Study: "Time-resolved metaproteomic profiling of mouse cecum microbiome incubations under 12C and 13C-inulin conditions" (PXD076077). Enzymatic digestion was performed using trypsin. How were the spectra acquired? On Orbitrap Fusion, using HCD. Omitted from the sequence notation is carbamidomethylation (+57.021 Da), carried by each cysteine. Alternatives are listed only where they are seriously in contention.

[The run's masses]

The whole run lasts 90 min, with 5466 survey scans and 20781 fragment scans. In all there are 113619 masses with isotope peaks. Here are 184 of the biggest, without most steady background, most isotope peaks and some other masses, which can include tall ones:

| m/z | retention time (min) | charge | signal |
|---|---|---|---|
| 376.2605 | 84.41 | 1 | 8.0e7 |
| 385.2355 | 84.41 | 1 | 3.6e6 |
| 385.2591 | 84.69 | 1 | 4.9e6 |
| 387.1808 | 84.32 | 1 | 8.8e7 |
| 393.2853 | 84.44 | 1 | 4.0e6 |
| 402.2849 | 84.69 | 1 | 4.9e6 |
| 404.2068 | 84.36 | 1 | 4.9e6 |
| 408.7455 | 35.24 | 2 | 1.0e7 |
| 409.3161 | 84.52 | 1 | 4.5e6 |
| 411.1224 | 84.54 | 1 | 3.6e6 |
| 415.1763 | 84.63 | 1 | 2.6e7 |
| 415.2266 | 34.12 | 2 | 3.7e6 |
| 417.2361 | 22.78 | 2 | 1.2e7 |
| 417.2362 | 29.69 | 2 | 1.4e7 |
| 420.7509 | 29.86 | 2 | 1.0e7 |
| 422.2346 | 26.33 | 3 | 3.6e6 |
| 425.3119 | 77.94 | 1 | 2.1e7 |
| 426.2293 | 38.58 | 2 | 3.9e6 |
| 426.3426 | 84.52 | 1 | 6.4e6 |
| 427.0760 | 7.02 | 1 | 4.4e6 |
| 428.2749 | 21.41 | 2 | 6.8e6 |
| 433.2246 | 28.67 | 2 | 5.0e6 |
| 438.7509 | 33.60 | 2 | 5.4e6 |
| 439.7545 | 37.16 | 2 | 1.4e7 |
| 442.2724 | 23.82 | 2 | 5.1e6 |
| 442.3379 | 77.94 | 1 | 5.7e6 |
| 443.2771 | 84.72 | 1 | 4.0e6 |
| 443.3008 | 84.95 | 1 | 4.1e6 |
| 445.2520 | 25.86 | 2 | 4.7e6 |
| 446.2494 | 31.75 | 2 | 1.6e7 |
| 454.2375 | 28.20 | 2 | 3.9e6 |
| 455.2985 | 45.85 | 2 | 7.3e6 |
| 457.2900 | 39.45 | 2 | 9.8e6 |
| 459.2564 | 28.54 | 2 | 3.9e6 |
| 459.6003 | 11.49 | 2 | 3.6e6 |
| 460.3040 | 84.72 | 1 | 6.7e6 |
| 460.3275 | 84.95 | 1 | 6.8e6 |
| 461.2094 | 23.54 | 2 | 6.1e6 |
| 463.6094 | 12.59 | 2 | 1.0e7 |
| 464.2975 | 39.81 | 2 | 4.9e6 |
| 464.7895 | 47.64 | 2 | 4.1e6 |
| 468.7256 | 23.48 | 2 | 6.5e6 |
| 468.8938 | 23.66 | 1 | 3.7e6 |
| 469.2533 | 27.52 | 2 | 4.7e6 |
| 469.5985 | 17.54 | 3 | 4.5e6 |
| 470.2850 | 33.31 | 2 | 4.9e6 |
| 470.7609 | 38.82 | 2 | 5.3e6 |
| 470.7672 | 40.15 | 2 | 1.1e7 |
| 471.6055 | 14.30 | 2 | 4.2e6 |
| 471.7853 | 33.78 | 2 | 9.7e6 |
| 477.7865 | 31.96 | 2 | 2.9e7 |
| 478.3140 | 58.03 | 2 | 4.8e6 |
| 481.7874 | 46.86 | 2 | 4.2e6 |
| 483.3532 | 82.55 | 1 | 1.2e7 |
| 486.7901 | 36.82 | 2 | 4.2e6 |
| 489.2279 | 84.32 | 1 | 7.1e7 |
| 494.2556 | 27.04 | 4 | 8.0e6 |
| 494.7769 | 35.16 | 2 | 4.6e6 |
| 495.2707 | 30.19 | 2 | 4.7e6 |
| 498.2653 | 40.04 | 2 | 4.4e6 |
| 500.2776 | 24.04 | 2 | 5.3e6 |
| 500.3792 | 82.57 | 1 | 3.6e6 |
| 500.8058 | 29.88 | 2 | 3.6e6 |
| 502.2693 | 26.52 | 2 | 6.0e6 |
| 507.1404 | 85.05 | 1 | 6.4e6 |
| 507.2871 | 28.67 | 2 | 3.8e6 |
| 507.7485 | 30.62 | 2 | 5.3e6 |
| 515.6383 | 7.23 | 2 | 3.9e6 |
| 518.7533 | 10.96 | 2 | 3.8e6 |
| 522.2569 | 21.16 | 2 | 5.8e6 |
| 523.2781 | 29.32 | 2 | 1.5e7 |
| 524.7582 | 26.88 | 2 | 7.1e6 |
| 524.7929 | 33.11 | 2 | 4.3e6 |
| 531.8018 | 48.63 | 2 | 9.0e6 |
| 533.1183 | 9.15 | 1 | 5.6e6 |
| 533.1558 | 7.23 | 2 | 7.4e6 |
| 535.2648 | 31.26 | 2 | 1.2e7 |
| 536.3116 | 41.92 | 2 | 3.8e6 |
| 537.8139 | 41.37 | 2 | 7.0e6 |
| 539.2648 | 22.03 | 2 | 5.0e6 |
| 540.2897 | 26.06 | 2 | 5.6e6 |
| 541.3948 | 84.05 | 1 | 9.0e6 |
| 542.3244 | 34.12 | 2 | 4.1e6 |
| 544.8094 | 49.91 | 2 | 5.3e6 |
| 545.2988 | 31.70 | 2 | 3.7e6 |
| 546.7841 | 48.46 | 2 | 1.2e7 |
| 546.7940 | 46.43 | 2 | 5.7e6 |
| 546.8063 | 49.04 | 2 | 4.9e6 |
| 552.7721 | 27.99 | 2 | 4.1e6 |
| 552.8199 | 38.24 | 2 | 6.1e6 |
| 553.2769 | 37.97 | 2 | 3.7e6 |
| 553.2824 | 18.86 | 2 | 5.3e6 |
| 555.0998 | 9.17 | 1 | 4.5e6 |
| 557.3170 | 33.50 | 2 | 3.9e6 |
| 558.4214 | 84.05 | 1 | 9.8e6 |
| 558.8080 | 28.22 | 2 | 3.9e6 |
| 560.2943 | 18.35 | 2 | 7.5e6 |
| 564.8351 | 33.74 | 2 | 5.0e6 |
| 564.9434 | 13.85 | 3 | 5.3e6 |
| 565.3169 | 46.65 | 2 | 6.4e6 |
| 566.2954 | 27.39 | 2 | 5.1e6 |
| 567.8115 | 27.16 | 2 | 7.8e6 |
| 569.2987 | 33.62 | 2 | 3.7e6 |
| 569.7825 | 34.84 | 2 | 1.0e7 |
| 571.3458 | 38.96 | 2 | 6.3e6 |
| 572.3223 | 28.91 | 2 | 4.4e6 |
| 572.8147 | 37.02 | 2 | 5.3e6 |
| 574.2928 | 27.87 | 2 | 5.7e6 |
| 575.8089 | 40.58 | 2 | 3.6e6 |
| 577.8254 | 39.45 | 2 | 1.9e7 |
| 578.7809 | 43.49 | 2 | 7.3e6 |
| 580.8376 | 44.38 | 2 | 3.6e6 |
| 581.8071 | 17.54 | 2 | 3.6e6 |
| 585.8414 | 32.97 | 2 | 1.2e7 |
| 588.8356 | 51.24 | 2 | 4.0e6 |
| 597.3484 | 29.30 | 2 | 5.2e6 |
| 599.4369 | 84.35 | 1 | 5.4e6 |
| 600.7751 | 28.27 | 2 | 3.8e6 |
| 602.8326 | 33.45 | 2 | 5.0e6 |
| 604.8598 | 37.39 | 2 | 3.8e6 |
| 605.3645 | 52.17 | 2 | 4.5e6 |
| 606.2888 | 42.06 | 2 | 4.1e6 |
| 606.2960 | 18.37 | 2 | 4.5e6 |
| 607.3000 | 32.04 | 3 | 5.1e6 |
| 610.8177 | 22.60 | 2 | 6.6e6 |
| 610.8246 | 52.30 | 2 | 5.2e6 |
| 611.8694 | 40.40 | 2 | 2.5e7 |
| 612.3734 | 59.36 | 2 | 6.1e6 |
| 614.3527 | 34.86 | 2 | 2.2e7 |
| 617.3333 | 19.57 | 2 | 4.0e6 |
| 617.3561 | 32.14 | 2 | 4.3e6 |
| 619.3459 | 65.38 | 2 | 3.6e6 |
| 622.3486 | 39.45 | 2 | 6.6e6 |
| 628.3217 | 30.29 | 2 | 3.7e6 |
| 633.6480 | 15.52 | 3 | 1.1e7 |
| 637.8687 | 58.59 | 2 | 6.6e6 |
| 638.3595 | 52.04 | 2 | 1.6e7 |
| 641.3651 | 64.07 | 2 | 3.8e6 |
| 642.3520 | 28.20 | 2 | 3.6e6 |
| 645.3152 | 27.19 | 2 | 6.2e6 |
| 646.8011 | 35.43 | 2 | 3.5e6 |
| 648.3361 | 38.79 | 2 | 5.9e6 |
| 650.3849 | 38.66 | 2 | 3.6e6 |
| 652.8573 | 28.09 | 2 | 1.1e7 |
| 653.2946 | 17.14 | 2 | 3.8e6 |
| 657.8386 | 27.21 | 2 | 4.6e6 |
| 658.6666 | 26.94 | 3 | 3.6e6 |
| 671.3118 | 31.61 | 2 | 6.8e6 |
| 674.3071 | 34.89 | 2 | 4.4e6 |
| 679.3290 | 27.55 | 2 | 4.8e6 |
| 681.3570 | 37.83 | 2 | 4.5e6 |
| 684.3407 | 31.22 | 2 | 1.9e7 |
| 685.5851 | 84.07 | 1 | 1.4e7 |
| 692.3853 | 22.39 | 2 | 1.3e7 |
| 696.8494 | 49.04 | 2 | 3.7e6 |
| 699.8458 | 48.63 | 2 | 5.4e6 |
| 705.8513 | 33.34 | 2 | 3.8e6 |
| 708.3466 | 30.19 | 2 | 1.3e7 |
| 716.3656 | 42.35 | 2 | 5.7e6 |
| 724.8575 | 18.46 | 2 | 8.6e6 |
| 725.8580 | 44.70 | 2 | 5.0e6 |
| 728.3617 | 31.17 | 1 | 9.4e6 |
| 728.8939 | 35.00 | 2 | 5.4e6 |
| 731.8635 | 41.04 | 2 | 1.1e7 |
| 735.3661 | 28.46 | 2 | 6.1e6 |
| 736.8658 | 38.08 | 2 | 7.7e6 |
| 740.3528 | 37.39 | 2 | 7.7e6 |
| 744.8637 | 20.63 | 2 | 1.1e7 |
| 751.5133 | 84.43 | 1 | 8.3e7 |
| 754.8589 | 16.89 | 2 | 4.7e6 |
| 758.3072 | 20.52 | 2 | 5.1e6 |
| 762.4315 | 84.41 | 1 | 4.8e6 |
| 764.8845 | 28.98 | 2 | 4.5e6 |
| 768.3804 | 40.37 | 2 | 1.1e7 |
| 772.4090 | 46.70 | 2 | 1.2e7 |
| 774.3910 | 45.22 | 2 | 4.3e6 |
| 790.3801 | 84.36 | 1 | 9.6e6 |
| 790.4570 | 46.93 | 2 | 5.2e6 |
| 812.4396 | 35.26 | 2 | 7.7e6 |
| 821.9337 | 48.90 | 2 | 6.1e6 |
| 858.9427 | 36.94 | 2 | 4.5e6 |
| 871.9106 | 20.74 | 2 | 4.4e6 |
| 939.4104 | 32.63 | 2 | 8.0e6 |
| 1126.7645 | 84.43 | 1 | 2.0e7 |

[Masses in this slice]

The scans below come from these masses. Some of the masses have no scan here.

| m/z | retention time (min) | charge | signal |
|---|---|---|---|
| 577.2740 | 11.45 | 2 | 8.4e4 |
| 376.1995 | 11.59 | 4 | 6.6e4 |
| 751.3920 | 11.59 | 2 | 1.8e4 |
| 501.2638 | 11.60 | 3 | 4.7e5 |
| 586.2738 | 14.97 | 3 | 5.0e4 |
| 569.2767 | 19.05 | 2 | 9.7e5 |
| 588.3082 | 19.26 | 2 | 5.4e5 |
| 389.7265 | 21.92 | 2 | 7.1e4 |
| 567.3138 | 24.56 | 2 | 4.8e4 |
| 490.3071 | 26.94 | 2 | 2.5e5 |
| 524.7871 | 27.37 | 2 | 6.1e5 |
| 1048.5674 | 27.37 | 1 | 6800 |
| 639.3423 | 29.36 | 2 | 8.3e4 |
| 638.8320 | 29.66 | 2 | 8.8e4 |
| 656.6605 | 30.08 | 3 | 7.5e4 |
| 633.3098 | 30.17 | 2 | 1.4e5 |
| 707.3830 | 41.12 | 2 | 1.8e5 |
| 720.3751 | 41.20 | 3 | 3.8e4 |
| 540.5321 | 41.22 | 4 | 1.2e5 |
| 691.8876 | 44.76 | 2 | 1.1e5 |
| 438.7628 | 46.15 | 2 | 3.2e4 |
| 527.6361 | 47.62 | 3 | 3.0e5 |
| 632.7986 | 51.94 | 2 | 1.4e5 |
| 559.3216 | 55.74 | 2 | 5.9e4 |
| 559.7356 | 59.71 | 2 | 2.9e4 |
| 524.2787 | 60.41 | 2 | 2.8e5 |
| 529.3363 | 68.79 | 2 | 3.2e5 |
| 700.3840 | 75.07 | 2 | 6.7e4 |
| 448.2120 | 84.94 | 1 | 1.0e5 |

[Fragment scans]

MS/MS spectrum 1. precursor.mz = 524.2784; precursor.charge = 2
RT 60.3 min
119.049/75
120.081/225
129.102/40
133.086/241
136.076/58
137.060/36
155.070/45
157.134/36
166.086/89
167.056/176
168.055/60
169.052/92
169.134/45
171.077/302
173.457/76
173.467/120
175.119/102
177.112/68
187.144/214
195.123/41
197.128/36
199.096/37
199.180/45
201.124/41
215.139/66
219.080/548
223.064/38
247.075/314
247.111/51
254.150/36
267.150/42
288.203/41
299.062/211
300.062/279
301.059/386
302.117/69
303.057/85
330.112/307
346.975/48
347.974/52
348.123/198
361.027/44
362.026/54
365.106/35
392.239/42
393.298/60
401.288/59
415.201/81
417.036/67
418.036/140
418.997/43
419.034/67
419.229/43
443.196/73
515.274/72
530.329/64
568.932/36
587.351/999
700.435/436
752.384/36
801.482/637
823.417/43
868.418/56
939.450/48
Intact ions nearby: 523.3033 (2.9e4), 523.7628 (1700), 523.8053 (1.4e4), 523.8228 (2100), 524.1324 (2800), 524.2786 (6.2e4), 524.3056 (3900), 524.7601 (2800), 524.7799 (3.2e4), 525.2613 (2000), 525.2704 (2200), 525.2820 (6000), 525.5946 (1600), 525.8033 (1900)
Assignment: DMTIGEILR
Chance of being right: 0.99
Competing matches: none in contention
Interpreted peaks: {"175.119": "y1", "187.144": "int. TI-CO", "197.128": "int. TI-H2O", "215.139": "int. TI", "219.080": "a2", "247.075": "b2", "288.203": "y2", "330.112": "b3-H2O", "348.123": "b3", "392.239": "y7-H2O^2", "401.288": "y3", "443.196": "b4-H2O", "515.274": "precursor-H2O^2", "530.329": "y4", "587.351": "y5", "700.435": "y6", "801.482": "y7"}

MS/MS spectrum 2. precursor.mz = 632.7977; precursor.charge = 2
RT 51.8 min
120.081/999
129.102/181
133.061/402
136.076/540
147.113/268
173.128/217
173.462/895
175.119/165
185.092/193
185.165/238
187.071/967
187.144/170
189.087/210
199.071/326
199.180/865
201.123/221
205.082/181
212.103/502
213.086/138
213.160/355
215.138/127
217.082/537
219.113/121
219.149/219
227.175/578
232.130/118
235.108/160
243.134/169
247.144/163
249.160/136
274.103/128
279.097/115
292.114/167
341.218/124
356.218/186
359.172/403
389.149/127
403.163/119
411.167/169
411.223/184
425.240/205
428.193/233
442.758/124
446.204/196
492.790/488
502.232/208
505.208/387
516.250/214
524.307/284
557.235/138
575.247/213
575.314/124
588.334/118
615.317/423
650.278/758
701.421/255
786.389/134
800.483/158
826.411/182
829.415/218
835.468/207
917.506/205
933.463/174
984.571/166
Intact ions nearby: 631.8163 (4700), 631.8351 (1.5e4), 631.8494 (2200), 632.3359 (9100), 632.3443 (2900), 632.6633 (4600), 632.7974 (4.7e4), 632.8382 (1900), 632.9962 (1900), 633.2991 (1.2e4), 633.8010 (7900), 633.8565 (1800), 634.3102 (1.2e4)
Assignment: IIECVPNFSEG
Chance of being right: 0.50
Competing matches: LIECVPNFSEG (confidence 0.50)
Mass alone cannot separate the I and L versions.
Interpreted peaks (top candidate): {"120.081": "imm F", "187.071": "y2-H2O", "199.180": "a2", "205.082": "y2", "227.175": "b2", "274.103": "y3-H2O", "292.114": "y3", "356.218": "b3", "359.172": "int. PNF", "389.149": "int. ECV", "403.163": "int. IEC", "446.204": "int. PNFS", "502.232": "int. IECV", "516.250": "b4", "575.247": "int. PNFSE", "615.317": "b5", "650.278": "y6", "826.411": "b7"}

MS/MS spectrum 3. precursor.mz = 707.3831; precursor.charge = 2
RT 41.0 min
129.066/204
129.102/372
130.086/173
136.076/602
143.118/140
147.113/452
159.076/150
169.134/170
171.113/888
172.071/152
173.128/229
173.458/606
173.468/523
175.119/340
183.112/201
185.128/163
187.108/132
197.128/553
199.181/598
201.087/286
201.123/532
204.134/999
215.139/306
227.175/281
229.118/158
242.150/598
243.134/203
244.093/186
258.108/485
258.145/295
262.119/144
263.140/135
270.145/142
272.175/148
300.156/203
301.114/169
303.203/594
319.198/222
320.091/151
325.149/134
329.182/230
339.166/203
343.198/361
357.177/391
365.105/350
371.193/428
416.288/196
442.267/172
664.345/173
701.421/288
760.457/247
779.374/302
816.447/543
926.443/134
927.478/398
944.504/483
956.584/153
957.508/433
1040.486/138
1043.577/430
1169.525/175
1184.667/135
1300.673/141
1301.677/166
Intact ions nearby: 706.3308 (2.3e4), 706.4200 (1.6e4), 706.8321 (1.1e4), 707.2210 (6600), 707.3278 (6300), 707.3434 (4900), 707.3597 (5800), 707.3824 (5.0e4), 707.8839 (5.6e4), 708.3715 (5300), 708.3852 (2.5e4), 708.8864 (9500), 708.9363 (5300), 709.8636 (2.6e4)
Assignment: IGAEVQDGDILVGK
Chance of being right: 0.99
Competing matches: none in contention
Interpreted peaks: {"129.102": "y1-H2O", "130.086": "y1-NH3", "143.118": "a2", "147.113": "y1", "171.113": "b2", "187.108": "y2-NH3", "204.134": "y2", "242.150": "b3", "258.108": "int. GAE", "300.156": "int. AEV", "301.114": "int. QDG", "303.203": "y3", "339.166": "int. EVQ-H2O", "343.198": "a4", "357.177": "int. EVQ", "371.193": "b4", "416.288": "y4", "701.421": "y7", "816.447": "y8", "927.478": "y9-NH3", "944.504": "y9", "1043.577": "y10", "1300.673": "y13", "1301.677": "y13 13C"}
Probable second peptide in the scan: LLGNGPVGATIVTAK/2 at m/z 705.92, with b2 227.175, y3 319.198, y8 760.457, y10 956.584, y13 1184.667

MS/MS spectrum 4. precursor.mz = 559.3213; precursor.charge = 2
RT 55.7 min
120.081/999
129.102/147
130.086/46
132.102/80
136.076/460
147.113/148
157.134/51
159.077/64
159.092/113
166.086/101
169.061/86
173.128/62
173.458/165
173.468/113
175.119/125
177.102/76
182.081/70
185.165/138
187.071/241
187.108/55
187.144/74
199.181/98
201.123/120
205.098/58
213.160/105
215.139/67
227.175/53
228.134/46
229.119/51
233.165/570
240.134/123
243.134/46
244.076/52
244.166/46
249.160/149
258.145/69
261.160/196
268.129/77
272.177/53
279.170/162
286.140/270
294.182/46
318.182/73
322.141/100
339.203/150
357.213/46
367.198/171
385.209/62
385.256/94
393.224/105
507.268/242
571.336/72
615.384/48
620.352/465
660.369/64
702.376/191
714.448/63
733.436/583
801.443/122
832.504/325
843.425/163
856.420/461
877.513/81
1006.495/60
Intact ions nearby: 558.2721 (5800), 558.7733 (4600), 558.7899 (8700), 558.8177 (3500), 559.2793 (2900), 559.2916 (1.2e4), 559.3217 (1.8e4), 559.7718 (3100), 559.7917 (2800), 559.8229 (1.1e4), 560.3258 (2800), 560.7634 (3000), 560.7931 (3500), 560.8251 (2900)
Assignment: EGVVLLNFAR
Chance of being right: 0.99
Competing matches: none in contention
Interpreted peaks: {"120.081": "imm F", "159.077": "a2", "169.061": "b2-H2O", "175.119": "y1", "185.165": "int. VL-CO", "187.071": "b2", "199.181": "int. LL-CO", "213.160": "int. VL", "227.175": "int. LL", "228.134": "int. LN", "258.145": "a3", "268.129": "b3-H2O", "286.140": "b3", "357.213": "a4", "367.198": "b4-H2O", "385.209": "b4", "393.224": "y3", "507.268": "y4", "620.352": "y5", "733.436": "y6", "832.504": "y7"}

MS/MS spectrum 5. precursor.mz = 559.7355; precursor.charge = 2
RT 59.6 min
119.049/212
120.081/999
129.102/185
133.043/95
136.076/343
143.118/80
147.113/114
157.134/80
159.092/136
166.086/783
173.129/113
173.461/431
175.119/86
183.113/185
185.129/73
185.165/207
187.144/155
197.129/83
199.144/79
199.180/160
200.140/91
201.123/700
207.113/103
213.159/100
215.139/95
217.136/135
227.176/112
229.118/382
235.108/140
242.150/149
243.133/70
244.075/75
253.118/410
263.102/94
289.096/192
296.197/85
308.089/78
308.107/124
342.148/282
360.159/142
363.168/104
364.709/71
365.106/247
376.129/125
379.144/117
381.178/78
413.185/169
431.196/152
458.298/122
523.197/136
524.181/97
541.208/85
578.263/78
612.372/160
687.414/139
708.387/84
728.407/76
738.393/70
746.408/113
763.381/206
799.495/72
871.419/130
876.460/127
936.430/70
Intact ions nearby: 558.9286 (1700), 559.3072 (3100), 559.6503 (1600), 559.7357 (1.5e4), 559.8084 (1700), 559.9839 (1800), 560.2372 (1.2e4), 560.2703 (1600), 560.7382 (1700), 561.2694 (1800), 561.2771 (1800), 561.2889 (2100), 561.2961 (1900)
Assignment: EVMAFCQSF
Chance of being right: 0.99
Competing matches: none in contention
Interpreted peaks: {"120.081": "imm F", "133.043": "imm C(cam)", "166.086": "y1", "201.123": "a2", "229.118": "b2", "235.108": "y2-H2O", "253.118": "y2", "289.096": "int. CQ", "308.107": "int. FC", "342.148": "b3-H2O", "360.159": "b3", "363.168": "y3-H2O", "376.129": "int. CQS", "379.144": "int. AFC", "381.178": "y3", "413.185": "b4-H2O", "431.196": "b4", "523.197": "y4-H2O", "524.181": "y4-NH3", "541.208": "y4", "578.263": "b5"}

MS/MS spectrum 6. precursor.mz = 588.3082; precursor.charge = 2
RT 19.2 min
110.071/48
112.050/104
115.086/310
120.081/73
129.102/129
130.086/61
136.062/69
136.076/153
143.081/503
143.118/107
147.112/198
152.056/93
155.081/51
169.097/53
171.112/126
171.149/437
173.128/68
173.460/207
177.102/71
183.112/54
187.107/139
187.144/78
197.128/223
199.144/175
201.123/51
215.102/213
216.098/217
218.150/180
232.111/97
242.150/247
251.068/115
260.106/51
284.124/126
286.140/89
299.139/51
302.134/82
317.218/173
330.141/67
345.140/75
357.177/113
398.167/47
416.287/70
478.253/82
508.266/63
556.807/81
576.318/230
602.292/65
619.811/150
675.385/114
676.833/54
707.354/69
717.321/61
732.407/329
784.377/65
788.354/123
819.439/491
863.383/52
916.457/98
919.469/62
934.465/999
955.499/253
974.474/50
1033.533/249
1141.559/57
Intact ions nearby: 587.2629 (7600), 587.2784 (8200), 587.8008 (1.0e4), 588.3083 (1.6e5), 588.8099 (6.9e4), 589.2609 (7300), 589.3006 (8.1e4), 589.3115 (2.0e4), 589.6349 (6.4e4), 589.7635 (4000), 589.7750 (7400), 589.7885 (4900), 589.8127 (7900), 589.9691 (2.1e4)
Assignment: AAVDSGVCVVAK
Chance of being right: 0.99
Competing matches: none in contention
Interpreted peaks: {"115.086": "a2", "129.102": "y1-H2O", "130.086": "y1-NH3", "143.081": "b2", "143.118": "int. AV-CO", "147.112": "y1", "171.112": "int. AV", "171.149": "int. VV-CO", "187.107": "int. VD-CO", "199.144": "int. VV", "201.123": "y2-NH3", "215.102": "int. VD", "218.150": "y2", "232.111": "int. VC-CO", "242.150": "b3", "260.106": "int. VC", "284.124": "int. VDS-H2O", "286.140": "int. AVD", "302.134": "int. VDS", "317.218": "y3", "357.177": "b4", "416.287": "y4", "508.266": "y10-H2O^2", "576.318": "y5", "675.385": "y6", "732.407": "y7", "819.439": "y8", "916.457": "y9-H2O", "934.465": "y9", "1033.533": "y10"}

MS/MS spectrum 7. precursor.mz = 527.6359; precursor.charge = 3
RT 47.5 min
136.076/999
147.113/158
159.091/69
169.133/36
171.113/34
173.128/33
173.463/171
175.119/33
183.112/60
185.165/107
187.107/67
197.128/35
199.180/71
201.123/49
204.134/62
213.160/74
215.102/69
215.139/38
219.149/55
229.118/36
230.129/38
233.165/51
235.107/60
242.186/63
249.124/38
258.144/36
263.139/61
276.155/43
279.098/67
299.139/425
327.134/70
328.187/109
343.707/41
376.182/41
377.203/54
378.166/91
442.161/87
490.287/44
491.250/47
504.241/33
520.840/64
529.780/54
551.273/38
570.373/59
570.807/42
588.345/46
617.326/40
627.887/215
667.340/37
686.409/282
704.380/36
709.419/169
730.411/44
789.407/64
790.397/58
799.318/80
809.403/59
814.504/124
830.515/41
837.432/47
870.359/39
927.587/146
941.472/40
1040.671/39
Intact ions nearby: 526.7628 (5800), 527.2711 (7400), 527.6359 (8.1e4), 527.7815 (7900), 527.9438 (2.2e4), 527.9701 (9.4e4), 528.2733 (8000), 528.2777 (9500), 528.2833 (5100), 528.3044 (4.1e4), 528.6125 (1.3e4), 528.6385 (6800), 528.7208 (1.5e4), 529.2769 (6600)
Assignment: YYDVILKPVITEK
Chance of being right: 0.99
Competing matches: none in contention
Interpreted peaks: {"136.076": "imm Y", "147.113": "y1", "169.133": "int. PV-CO", "185.165": "int. VI-CO", "187.107": "int. DV-CO", "197.128": "int. PV", "213.160": "int. VI", "215.102": "int. DV", "215.139": "int. IT", "242.186": "int. LK", "258.144": "y2-H2O", "276.155": "y2", "279.098": "int. YD", "299.139": "a2", "327.134": "b2", "328.187": "int. DVI", "343.707": "y6^2", "377.203": "y3", "378.166": "int. YDV", "442.161": "b3", "490.287": "y4", "491.250": "int. YDVI", "520.840": "y9^2", "570.373": "y10^2", "627.887": "y11^2", "686.409": "y6", "709.419": "y12^2", "814.504": "y7", "927.587": "y8", "1040.671": "y9"}
Probable second peptide in the scan: QVFGHPWLLQGDGK/3 at m/z 527.94, with y2 204.134, y4 376.182, y5 504.241, y6 617.326, y7 730.411

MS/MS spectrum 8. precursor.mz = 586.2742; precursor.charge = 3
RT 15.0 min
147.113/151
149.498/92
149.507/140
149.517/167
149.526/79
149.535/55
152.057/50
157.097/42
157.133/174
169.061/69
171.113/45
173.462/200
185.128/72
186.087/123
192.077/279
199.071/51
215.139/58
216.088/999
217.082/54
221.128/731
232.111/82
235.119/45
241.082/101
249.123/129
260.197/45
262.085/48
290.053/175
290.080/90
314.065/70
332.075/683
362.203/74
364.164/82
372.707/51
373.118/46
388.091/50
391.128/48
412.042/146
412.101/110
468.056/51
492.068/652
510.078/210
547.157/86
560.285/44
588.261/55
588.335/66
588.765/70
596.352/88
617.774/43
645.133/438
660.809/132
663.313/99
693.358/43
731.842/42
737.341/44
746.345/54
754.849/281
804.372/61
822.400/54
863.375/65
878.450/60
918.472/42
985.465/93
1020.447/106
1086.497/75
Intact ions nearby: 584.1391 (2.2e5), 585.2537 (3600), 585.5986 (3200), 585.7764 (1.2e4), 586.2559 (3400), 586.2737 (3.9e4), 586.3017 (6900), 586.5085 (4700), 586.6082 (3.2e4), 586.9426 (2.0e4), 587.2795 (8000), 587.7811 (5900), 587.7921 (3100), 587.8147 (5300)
Assignment: TFSTPHGGGGPGSGPVGCK
Chance of being right: 0.90
Competing matches: none in contention
Interpreted peaks: {"147.113": "y1", "221.128": "a2", "249.123": "b2", "364.164": "y3", "560.285": "y5", "660.809": "y15^2", "754.849": "y17^2", "1086.497": "y13"}

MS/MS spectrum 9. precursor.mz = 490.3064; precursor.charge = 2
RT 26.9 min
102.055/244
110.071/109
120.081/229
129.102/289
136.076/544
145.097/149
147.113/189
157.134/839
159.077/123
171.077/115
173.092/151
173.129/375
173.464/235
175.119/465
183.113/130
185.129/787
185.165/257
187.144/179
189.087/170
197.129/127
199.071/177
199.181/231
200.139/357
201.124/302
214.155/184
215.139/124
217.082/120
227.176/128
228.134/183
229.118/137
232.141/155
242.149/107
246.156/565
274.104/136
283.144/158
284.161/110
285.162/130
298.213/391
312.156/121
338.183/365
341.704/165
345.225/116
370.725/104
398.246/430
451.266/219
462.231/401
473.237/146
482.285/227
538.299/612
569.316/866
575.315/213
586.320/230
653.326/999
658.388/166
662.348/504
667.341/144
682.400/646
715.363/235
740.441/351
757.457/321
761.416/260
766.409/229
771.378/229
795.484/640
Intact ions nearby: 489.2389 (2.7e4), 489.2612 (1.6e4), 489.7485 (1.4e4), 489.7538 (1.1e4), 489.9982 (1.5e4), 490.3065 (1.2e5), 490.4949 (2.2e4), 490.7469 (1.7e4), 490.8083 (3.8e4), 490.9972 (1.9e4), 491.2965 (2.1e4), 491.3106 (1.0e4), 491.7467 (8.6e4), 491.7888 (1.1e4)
Assignment: AILLSHLGR
Chance of being right: 0.99
Competing matches: none in contention
Interpreted peaks: {"110.071": "imm H", "157.134": "a2", "175.119": "y1", "185.129": "b2", "232.141": "y2", "285.162": "y5^2", "298.213": "b3", "338.183": "int. LSH", "341.704": "y6^2", "345.225": "y3", "398.246": "y7^2", "451.266": "int. LLSH", "482.285": "y4", "569.316": "y5", "682.400": "y6", "795.484": "y7"}

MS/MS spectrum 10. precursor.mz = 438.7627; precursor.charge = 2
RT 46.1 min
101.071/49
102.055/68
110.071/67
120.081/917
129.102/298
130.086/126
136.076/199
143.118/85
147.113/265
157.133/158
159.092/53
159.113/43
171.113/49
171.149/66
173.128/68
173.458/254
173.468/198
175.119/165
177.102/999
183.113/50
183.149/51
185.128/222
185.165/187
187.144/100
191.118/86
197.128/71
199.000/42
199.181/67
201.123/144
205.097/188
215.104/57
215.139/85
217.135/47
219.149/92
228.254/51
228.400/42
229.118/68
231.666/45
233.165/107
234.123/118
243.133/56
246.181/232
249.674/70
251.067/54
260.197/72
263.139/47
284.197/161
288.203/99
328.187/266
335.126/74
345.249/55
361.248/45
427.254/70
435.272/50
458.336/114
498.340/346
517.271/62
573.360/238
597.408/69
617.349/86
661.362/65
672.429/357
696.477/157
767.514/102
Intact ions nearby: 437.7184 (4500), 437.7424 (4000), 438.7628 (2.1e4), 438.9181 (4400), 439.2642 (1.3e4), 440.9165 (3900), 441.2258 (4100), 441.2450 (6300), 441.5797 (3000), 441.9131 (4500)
Assignment: GFVDLVVK
Chance of being right: 0.95
Competing matches: none in contention
Interpreted peaks: {"120.081": "imm F", "129.102": "y1-H2O", "130.086": "y1-NH3", "147.113": "y1", "177.102": "a2", "205.097": "b2", "246.181": "y2", "328.187": "int. VDL", "345.249": "y3", "427.254": "int. VDLV", "458.336": "y4", "573.360": "y5", "672.429": "y6"}

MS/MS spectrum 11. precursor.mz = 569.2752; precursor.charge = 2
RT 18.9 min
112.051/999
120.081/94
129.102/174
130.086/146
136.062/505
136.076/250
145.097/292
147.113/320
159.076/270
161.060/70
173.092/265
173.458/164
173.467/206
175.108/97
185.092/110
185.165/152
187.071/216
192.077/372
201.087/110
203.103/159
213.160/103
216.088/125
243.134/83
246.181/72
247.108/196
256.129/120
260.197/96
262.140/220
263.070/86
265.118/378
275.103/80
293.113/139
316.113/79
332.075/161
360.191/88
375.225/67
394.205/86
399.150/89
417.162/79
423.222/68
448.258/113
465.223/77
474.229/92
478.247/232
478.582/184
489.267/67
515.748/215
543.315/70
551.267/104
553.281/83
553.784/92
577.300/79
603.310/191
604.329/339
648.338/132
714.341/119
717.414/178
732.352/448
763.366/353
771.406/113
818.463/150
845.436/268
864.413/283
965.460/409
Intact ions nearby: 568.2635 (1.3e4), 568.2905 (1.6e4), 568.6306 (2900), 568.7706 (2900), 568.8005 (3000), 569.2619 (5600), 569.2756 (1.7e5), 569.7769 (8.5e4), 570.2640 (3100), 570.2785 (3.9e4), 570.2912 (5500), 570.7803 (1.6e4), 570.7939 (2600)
Assignment: ATTTDAEGMIK
Chance of being right: 0.99
Competing matches: none in contention
Interpreted peaks: {"129.102": "y1-H2O", "130.086": "y1-NH3", "145.097": "a2", "147.113": "y1", "173.092": "b2", "256.129": "b3-H2O", "260.197": "y2", "316.113": "int. DAE", "417.162": "int. TDAE", "448.258": "y4", "474.229": "y9-H2O^2", "577.300": "y5", "648.338": "y6", "763.366": "y7", "864.413": "y8", "965.460": "y9"}

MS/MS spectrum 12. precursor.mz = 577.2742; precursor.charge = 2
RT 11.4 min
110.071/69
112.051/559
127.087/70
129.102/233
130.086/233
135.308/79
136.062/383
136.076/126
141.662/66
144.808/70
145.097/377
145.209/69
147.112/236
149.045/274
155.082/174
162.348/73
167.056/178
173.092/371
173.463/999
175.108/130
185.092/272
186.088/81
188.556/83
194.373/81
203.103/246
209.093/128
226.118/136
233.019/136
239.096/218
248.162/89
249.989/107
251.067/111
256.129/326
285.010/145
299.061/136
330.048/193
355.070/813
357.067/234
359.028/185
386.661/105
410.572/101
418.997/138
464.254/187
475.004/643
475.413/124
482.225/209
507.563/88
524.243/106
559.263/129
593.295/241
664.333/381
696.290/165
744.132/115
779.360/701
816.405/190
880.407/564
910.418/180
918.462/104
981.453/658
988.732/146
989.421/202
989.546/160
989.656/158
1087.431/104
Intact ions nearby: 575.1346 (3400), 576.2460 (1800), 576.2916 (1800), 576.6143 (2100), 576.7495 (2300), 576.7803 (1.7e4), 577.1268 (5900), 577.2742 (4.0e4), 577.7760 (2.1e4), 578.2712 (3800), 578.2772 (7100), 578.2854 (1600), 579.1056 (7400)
Relative to scan 11, this peptide measures about 16.00 Da heavier. Shared peaks include that scan's b2 and y1. Shifted by that mass: that scan's y4 to 464.254, y5 to 593.295, y6 to 664.333, y7 to 779.360, y8 to 880.407.
Assignment: ATTTDAEGM(ox)IK
Chance of being right: 0.99
Competing matches: none in contention
Interpreted peaks: {"129.102": "y1-H2O", "130.086": "y1-NH3", "145.097": "a2", "147.112": "y1", "155.082": "b2-H2O", "173.092": "b2", "256.129": "b3-H2O", "464.254": "y4", "482.225": "y9-H2O^2", "593.295": "y5", "664.333": "y6", "779.360": "y7", "816.405": "y8-CH4SO", "880.407": "y8", "981.453": "y9", "989.421": "b10-H2O"}

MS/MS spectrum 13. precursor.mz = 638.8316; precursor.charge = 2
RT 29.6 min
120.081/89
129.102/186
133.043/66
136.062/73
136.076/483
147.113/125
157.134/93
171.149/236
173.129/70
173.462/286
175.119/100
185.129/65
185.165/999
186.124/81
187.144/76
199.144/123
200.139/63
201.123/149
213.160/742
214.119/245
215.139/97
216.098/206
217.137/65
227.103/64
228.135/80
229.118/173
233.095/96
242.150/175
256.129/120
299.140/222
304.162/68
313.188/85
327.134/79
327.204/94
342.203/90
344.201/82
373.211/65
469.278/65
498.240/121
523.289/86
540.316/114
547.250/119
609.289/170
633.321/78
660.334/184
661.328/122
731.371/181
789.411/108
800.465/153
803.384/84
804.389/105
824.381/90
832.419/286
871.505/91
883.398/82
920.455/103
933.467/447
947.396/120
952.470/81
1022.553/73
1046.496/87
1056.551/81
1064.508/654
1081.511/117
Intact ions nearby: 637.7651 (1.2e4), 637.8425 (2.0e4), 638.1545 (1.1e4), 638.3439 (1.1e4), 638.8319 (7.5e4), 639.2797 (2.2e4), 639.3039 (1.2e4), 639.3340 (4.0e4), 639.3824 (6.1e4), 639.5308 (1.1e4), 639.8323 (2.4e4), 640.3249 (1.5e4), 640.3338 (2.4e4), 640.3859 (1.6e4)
Assignment: VIMTTALNEER
Chance of being right: 0.99
Competing matches: none in contention
Interpreted peaks: {"175.119": "y1", "185.165": "a2", "213.160": "b2", "304.162": "y2", "344.201": "b3", "547.250": "y4", "660.334": "y5", "731.371": "y6", "832.419": "y7", "933.467": "y8", "1046.496": "y9-H2O", "1064.508": "y9"}

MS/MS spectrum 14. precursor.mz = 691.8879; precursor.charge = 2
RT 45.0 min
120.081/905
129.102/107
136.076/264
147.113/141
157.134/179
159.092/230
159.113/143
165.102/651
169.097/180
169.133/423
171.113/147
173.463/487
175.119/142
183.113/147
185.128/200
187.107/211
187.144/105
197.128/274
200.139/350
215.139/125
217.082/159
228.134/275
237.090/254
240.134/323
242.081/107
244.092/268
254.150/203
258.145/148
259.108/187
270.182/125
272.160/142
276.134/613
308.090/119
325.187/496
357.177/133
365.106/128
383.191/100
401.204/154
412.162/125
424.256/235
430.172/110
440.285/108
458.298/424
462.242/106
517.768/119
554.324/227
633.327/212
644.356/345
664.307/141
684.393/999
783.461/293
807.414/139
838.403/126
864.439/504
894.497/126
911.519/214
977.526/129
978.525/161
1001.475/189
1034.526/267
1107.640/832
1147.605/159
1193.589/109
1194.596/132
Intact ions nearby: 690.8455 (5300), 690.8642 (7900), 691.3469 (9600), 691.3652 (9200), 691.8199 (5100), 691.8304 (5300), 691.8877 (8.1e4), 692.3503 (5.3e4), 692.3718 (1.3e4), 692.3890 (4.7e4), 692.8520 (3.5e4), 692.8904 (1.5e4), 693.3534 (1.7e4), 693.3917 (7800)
Assignment: FQPVQVPEPTIK
Chance of being right: 0.99
Competing matches: none in contention
Interpreted peaks: {"120.081": "imm F", "129.102": "y1-H2O", "147.113": "y1", "259.108": "b2-NH3", "276.134": "b2", "325.187": "int. QPV", "424.256": "int. PVQV", "440.285": "y4-H2O", "458.298": "y4", "554.324": "y10^2", "684.393": "y6", "783.461": "y7", "894.497": "y8-NH3", "911.519": "y8", "1107.640": "y10"}

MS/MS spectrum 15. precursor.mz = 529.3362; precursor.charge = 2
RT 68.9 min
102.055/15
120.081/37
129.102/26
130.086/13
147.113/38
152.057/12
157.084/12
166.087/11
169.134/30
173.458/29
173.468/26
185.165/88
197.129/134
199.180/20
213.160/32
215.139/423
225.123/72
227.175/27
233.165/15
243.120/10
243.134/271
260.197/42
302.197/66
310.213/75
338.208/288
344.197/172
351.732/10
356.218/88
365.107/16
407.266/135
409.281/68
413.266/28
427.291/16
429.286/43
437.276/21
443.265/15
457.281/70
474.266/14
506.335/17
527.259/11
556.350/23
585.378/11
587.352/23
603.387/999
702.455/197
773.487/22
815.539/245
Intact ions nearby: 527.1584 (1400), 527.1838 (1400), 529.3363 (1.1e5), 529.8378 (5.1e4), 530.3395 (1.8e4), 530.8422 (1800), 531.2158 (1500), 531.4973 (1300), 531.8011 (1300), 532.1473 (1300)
Assignment: ELLVPVFIK
Chance of being right: 0.99
Competing matches: none in contention
Interpreted peaks: {"102.055": "a1", "120.081": "imm F", "129.102": "y1-H2O", "130.086": "y1-NH3", "147.113": "y1", "169.134": "int. VP-CO", "185.165": "int. LV-CO", "197.129": "int. VP", "199.180": "int. LL-CO", "213.160": "int. LV", "215.139": "a2", "225.123": "b2-H2O", "227.175": "int. LL", "243.134": "b2", "260.197": "y2", "302.197": "y5^2", "310.213": "int. LVP", "338.208": "b3-H2O", "344.197": "int. PVF", "351.732": "y6^2", "356.218": "b3", "407.266": "y3", "409.281": "int. LVPV", "437.276": "b4-H2O", "443.265": "int. VPVF", "457.281": "int. PVFI", "506.335": "y4", "603.387": "y5", "702.455": "y6", "815.539": "y7"}

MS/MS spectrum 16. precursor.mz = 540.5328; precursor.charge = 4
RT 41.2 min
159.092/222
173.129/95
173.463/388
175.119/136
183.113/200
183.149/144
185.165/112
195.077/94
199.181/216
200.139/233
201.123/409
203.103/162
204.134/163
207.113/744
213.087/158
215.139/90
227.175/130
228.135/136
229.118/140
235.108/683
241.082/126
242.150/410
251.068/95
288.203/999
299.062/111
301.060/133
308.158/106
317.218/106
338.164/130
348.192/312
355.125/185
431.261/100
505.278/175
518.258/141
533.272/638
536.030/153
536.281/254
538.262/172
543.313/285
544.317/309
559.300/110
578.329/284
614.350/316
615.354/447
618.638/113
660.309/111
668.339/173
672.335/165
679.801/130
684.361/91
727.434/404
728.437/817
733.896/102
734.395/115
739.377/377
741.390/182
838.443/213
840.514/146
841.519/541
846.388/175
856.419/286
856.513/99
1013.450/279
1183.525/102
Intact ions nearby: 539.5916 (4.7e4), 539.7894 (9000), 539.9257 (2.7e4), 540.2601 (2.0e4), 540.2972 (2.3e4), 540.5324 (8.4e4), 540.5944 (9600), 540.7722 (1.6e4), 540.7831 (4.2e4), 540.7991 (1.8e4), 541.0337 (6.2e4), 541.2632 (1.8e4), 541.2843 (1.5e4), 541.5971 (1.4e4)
Assignment: QENLAHVILKPDEGPDDIR
Chance of being right: 0.90
Competing matches: none in contention
Interpreted peaks: {"175.119": "y1", "241.082": "b2-NH3", "288.203": "y2", "308.158": "y5^2", "338.164": "b6-H2O^2", "355.125": "b3-NH3", "518.258": "y4", "536.030": "precursor-H2O^4", "536.281": "precursor-NH3^4", "538.262": "b5-H2O", "672.335": "y6", "684.361": "y12^2", "733.896": "y13^2", "734.395": "y13^2 13C", "1013.450": "y9"}

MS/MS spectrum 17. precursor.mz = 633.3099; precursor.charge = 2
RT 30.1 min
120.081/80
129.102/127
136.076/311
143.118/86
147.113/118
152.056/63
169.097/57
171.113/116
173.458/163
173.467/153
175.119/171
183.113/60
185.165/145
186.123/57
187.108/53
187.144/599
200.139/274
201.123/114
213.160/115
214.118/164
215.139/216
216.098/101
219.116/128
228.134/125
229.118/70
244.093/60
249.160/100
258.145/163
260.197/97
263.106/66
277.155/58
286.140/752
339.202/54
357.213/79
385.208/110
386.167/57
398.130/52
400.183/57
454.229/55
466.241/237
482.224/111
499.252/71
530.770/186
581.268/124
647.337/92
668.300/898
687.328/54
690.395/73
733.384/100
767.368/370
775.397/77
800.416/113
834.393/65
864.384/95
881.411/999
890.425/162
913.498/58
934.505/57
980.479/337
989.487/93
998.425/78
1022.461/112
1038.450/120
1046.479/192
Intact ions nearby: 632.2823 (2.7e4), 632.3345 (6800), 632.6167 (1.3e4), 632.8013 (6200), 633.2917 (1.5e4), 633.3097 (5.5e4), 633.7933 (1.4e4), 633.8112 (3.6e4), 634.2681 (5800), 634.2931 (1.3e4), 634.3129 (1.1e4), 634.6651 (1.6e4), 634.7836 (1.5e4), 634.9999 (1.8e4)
Assignment: GDIVNVSDGYAR
Chance of being right: 0.99
Competing matches: none in contention
Interpreted peaks: {"136.076": "imm Y", "169.097": "int. VS-H2O", "175.119": "y1", "185.165": "int. IV-CO", "186.123": "int. VN-CO", "187.108": "int. VS", "201.123": "int. DI-CO", "213.160": "int. IV", "214.118": "int. VN", "229.118": "int. DI", "258.145": "a3", "286.140": "b3", "357.213": "a4", "385.208": "b4", "466.241": "y4", "482.224": "b5-NH3", "499.252": "b5", "581.268": "y5", "668.300": "y6", "767.368": "y7", "864.384": "y8-NH3", "881.411": "y8", "980.479": "y9"}

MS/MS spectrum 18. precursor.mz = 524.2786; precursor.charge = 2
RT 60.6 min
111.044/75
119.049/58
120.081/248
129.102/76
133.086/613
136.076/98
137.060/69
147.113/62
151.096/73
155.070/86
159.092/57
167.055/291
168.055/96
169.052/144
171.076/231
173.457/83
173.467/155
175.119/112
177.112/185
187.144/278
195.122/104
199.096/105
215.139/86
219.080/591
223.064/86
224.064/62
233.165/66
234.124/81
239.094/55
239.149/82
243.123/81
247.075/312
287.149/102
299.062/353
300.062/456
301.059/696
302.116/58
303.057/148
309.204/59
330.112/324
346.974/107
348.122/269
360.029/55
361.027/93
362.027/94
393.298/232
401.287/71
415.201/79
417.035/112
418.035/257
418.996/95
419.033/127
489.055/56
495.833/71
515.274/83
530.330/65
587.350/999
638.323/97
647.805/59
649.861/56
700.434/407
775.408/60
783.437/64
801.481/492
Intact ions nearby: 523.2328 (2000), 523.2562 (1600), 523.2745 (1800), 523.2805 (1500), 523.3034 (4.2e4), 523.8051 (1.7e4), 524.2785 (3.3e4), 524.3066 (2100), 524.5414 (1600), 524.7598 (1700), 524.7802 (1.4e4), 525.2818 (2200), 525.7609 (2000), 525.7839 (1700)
Same precursor as scan 1 and at about the same time. Recurring here: that scan's b2, b3, y1, y3, y4, y5, y6 and y7.
Assignment: DMTIGEILR
Chance of being right: 0.99
Competing matches: none in contention
Interpreted peaks: {"175.119": "y1", "219.080": "a2", "247.075": "b2", "330.112": "b3-H2O", "348.122": "b3", "401.287": "y3", "515.274": "precursor-H2O^2", "530.330": "y4", "587.350": "y5", "700.434": "y6", "801.481": "y7"}

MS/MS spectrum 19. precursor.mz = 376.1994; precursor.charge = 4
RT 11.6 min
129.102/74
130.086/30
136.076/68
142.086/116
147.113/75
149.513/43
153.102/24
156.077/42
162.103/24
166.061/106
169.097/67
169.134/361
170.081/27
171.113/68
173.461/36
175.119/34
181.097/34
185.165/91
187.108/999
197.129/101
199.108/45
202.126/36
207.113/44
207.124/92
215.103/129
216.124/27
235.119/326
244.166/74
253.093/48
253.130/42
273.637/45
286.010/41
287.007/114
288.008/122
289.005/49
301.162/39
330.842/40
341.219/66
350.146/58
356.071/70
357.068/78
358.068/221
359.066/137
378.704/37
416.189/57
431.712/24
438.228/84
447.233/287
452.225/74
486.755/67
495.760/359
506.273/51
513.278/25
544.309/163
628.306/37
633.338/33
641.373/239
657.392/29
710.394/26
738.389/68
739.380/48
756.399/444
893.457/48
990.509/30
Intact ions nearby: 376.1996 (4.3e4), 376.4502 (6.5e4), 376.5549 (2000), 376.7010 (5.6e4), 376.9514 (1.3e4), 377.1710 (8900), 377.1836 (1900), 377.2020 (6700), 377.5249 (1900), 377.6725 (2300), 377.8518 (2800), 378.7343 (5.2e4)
Assignment: DVTPVPHN(deam)GSRPPK
Chance of being right: 0.99
Competing matches: none in contention
Interpreted peaks: {"129.102": "y1-H2O", "130.086": "y1-NH3", "147.113": "y1", "169.134": "int. PV-CO", "171.113": "y3^2", "181.097": "int. TP-H2O", "187.108": "a2", "197.129": "int. PV", "199.108": "int. TP", "207.124": "int. PH-CO", "215.103": "b2", "235.119": "int. PH", "244.166": "y2", "253.093": "int. HN(deam)", "301.162": "int. GSR", "330.842": "y9^3", "341.219": "y3", "350.146": "int. PHN(deam)", "378.704": "y7^2", "416.189": "int. N(deam)GSR", "438.228": "y8-H2O^2", "447.233": "y8^2", "486.755": "y9-H2O^2", "495.760": "y9^2", "641.373": "y6", "738.389": "y7-H2O", "739.380": "y7-NH3", "756.399": "y7", "893.457": "y8", "990.509": "y9"}

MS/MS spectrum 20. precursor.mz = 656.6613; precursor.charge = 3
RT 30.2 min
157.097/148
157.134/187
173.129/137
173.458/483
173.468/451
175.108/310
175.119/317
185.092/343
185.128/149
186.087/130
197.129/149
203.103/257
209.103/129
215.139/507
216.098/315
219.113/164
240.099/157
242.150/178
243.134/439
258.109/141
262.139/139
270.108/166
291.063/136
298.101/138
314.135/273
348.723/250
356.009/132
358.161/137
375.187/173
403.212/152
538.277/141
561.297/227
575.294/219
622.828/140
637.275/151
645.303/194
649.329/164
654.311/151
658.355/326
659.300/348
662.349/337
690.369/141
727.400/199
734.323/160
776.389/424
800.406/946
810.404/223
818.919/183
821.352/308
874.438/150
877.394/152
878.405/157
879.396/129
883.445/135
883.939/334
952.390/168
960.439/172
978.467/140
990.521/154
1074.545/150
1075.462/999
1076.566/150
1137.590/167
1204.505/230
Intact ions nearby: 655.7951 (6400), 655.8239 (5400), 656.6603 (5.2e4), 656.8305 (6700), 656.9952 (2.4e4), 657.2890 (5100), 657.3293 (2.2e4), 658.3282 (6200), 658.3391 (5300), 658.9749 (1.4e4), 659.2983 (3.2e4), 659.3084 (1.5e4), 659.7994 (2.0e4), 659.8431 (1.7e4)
Assignment: TTEQEGGKFTINTGDTIR
Chance of being right: 0.99
Competing matches: none in contention
Interpreted peaks: {"175.108": "a2", "175.119": "y1", "185.092": "b2-H2O", "203.103": "b2", "314.135": "b3-H2O", "561.297": "y5", "645.303": "b12-NH3^2", "662.349": "y6", "690.369": "y13^2", "776.389": "y7", "810.404": "y15-NH3^2", "818.919": "y15^2", "874.438": "y16-H2O^2", "883.445": "y16^2", "960.439": "b9-H2O", "990.521": "y9", "1137.590": "y10"}

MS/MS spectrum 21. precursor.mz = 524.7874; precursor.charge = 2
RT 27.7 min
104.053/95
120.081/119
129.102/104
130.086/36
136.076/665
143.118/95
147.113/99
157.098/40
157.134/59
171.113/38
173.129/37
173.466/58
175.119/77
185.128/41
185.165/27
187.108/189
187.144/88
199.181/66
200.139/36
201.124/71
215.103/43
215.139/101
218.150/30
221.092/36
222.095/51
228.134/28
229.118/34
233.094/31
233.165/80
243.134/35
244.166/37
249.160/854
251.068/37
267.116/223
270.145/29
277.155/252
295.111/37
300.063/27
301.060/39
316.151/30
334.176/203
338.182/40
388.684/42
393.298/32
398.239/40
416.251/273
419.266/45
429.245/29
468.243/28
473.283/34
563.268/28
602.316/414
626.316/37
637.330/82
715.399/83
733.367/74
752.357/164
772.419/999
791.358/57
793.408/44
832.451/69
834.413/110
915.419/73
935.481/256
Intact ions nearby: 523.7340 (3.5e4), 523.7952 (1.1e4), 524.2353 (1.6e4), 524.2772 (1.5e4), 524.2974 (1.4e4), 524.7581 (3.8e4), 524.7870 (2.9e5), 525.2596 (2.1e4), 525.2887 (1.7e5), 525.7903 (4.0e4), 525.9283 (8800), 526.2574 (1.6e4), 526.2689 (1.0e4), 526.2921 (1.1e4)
Assignment: IYGIGEPTAK
Chance of being right: 0.99
Competing matches: none in contention
Interpreted peaks: {"129.102": "y1-H2O", "130.086": "y1-NH3", "136.076": "imm Y", "143.118": "int. GI-CO", "147.113": "y1", "171.113": "int. GI", "200.139": "y2-H2O", "201.124": "y2-NH3", "218.150": "y2", "221.092": "int. YG", "228.134": "int. GIG", "249.160": "a2", "270.145": "int. PTA", "277.155": "b2", "334.176": "b3", "398.239": "y4-H2O", "416.251": "y4", "429.245": "b4-H2O", "468.243": "y9^2", "602.316": "y6", "715.399": "y7", "772.419": "y8", "935.481": "y9"}

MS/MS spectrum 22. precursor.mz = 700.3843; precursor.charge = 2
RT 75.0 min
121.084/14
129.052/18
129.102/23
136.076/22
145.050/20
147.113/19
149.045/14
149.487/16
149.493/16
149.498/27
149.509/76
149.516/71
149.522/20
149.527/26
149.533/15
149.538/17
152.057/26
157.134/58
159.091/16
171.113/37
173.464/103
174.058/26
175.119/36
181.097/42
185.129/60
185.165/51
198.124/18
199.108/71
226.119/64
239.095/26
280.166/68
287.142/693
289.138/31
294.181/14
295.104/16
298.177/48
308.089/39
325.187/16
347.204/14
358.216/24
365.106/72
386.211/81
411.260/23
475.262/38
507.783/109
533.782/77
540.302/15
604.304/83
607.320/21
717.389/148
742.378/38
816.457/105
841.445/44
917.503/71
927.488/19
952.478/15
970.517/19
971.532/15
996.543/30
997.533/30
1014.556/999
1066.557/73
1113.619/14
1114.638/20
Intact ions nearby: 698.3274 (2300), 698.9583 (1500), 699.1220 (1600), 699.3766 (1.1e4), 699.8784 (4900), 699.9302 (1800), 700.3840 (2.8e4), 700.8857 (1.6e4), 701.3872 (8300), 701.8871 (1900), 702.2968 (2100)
Assignment: (ac)-MLVPTVIEQTAR
Chance of being right: 0.99
Competing matches: none in contention
Interpreted peaks: {"171.113": "int. PT-CO", "174.058": "b1", "175.119": "y1", "181.097": "int. PT-H2O", "199.108": "int. PT", "280.166": "int. VPT-H2O", "287.142": "b2", "298.177": "int. VPT", "347.204": "y3", "358.216": "a3", "386.211": "b3", "411.260": "int. LVPT", "475.262": "y4", "507.783": "y9^2", "540.302": "int. PTVIE", "604.304": "y5", "717.389": "y6", "816.457": "y7", "917.503": "y8", "996.543": "y9-H2O", "997.533": "y9-NH3", "1014.556": "y9", "1113.619": "y10"}

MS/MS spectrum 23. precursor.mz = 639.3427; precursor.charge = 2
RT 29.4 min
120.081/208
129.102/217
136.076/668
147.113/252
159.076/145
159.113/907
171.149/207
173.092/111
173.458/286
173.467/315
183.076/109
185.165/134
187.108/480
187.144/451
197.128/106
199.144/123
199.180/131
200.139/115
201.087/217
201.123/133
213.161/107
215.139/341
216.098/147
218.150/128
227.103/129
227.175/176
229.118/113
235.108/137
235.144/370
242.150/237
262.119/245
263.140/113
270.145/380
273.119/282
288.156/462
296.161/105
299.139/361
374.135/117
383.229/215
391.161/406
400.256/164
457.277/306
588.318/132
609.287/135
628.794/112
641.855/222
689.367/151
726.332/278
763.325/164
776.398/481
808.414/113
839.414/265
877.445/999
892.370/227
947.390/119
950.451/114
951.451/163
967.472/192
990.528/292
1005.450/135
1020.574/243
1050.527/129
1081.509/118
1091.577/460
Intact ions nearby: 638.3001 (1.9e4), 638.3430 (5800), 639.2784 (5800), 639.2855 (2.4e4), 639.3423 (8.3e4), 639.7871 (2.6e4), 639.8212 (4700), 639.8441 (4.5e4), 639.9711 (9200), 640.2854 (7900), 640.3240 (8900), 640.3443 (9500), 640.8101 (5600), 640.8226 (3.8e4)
Assignment: SVTLTSTMGPGVK
Chance of being right: 0.99
Competing matches: none in contention
Interpreted peaks: {"129.102": "y1-H2O", "147.113": "y1", "159.113": "a2", "187.108": "b2", "270.145": "b3-H2O", "288.156": "b3", "383.229": "b4-H2O", "400.256": "y4", "457.277": "y5", "588.318": "y6", "689.367": "y7", "776.398": "y8", "877.445": "y9", "990.528": "y10", "1091.577": "y11"}

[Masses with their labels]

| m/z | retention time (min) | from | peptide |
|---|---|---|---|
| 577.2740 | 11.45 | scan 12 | ATTTDAEGM(ox)IK |
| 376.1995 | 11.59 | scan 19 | DVTPVPHN(deam)GSRPPK |
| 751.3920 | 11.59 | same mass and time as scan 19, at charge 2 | DVTPVPHN(deam)GSRPPK |
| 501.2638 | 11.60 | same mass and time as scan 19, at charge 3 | DVTPVPHN(deam)GSRPPK |
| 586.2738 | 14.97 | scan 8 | TFSTPHGGGGPGSGPVGCK |
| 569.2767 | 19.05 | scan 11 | ATTTDAEGMIK |
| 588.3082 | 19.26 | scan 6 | AAVDSGVCVVAK |
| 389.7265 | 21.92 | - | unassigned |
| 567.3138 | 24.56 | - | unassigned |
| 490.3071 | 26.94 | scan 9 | AILLSHLGR |
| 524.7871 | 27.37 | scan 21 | IYGIGEPTAK |
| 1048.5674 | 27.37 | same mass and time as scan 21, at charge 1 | IYGIGEPTAK |
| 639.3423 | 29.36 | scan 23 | SVTLTSTMGPGVK |
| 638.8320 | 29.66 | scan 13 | VIMTTALNEER |
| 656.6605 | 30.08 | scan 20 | TTEQEGGKFTINTGDTIR |
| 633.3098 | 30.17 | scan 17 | GDIVNVSDGYAR |
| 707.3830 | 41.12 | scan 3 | IGAEVQDGDILVGK |
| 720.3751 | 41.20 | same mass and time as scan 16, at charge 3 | QENLAHVILKPDEGPDDIR |
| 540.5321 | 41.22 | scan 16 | QENLAHVILKPDEGPDDIR |
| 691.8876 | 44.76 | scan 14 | FQPVQVPEPTIK |
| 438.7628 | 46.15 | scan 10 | GFVDLVVK |
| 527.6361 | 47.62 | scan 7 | YYDVILKPVITEK |
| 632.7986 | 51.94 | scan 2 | IIECVPNFSEG (I or L uncertain) |
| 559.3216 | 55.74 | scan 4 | EGVVLLNFAR |
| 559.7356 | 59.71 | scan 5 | EVMAFCQSF |
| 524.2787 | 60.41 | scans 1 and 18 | DMTIGEILR |
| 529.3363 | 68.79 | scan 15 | ELLVPVFIK |
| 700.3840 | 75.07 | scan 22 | (ac)-MLVPTVIEQTAR |
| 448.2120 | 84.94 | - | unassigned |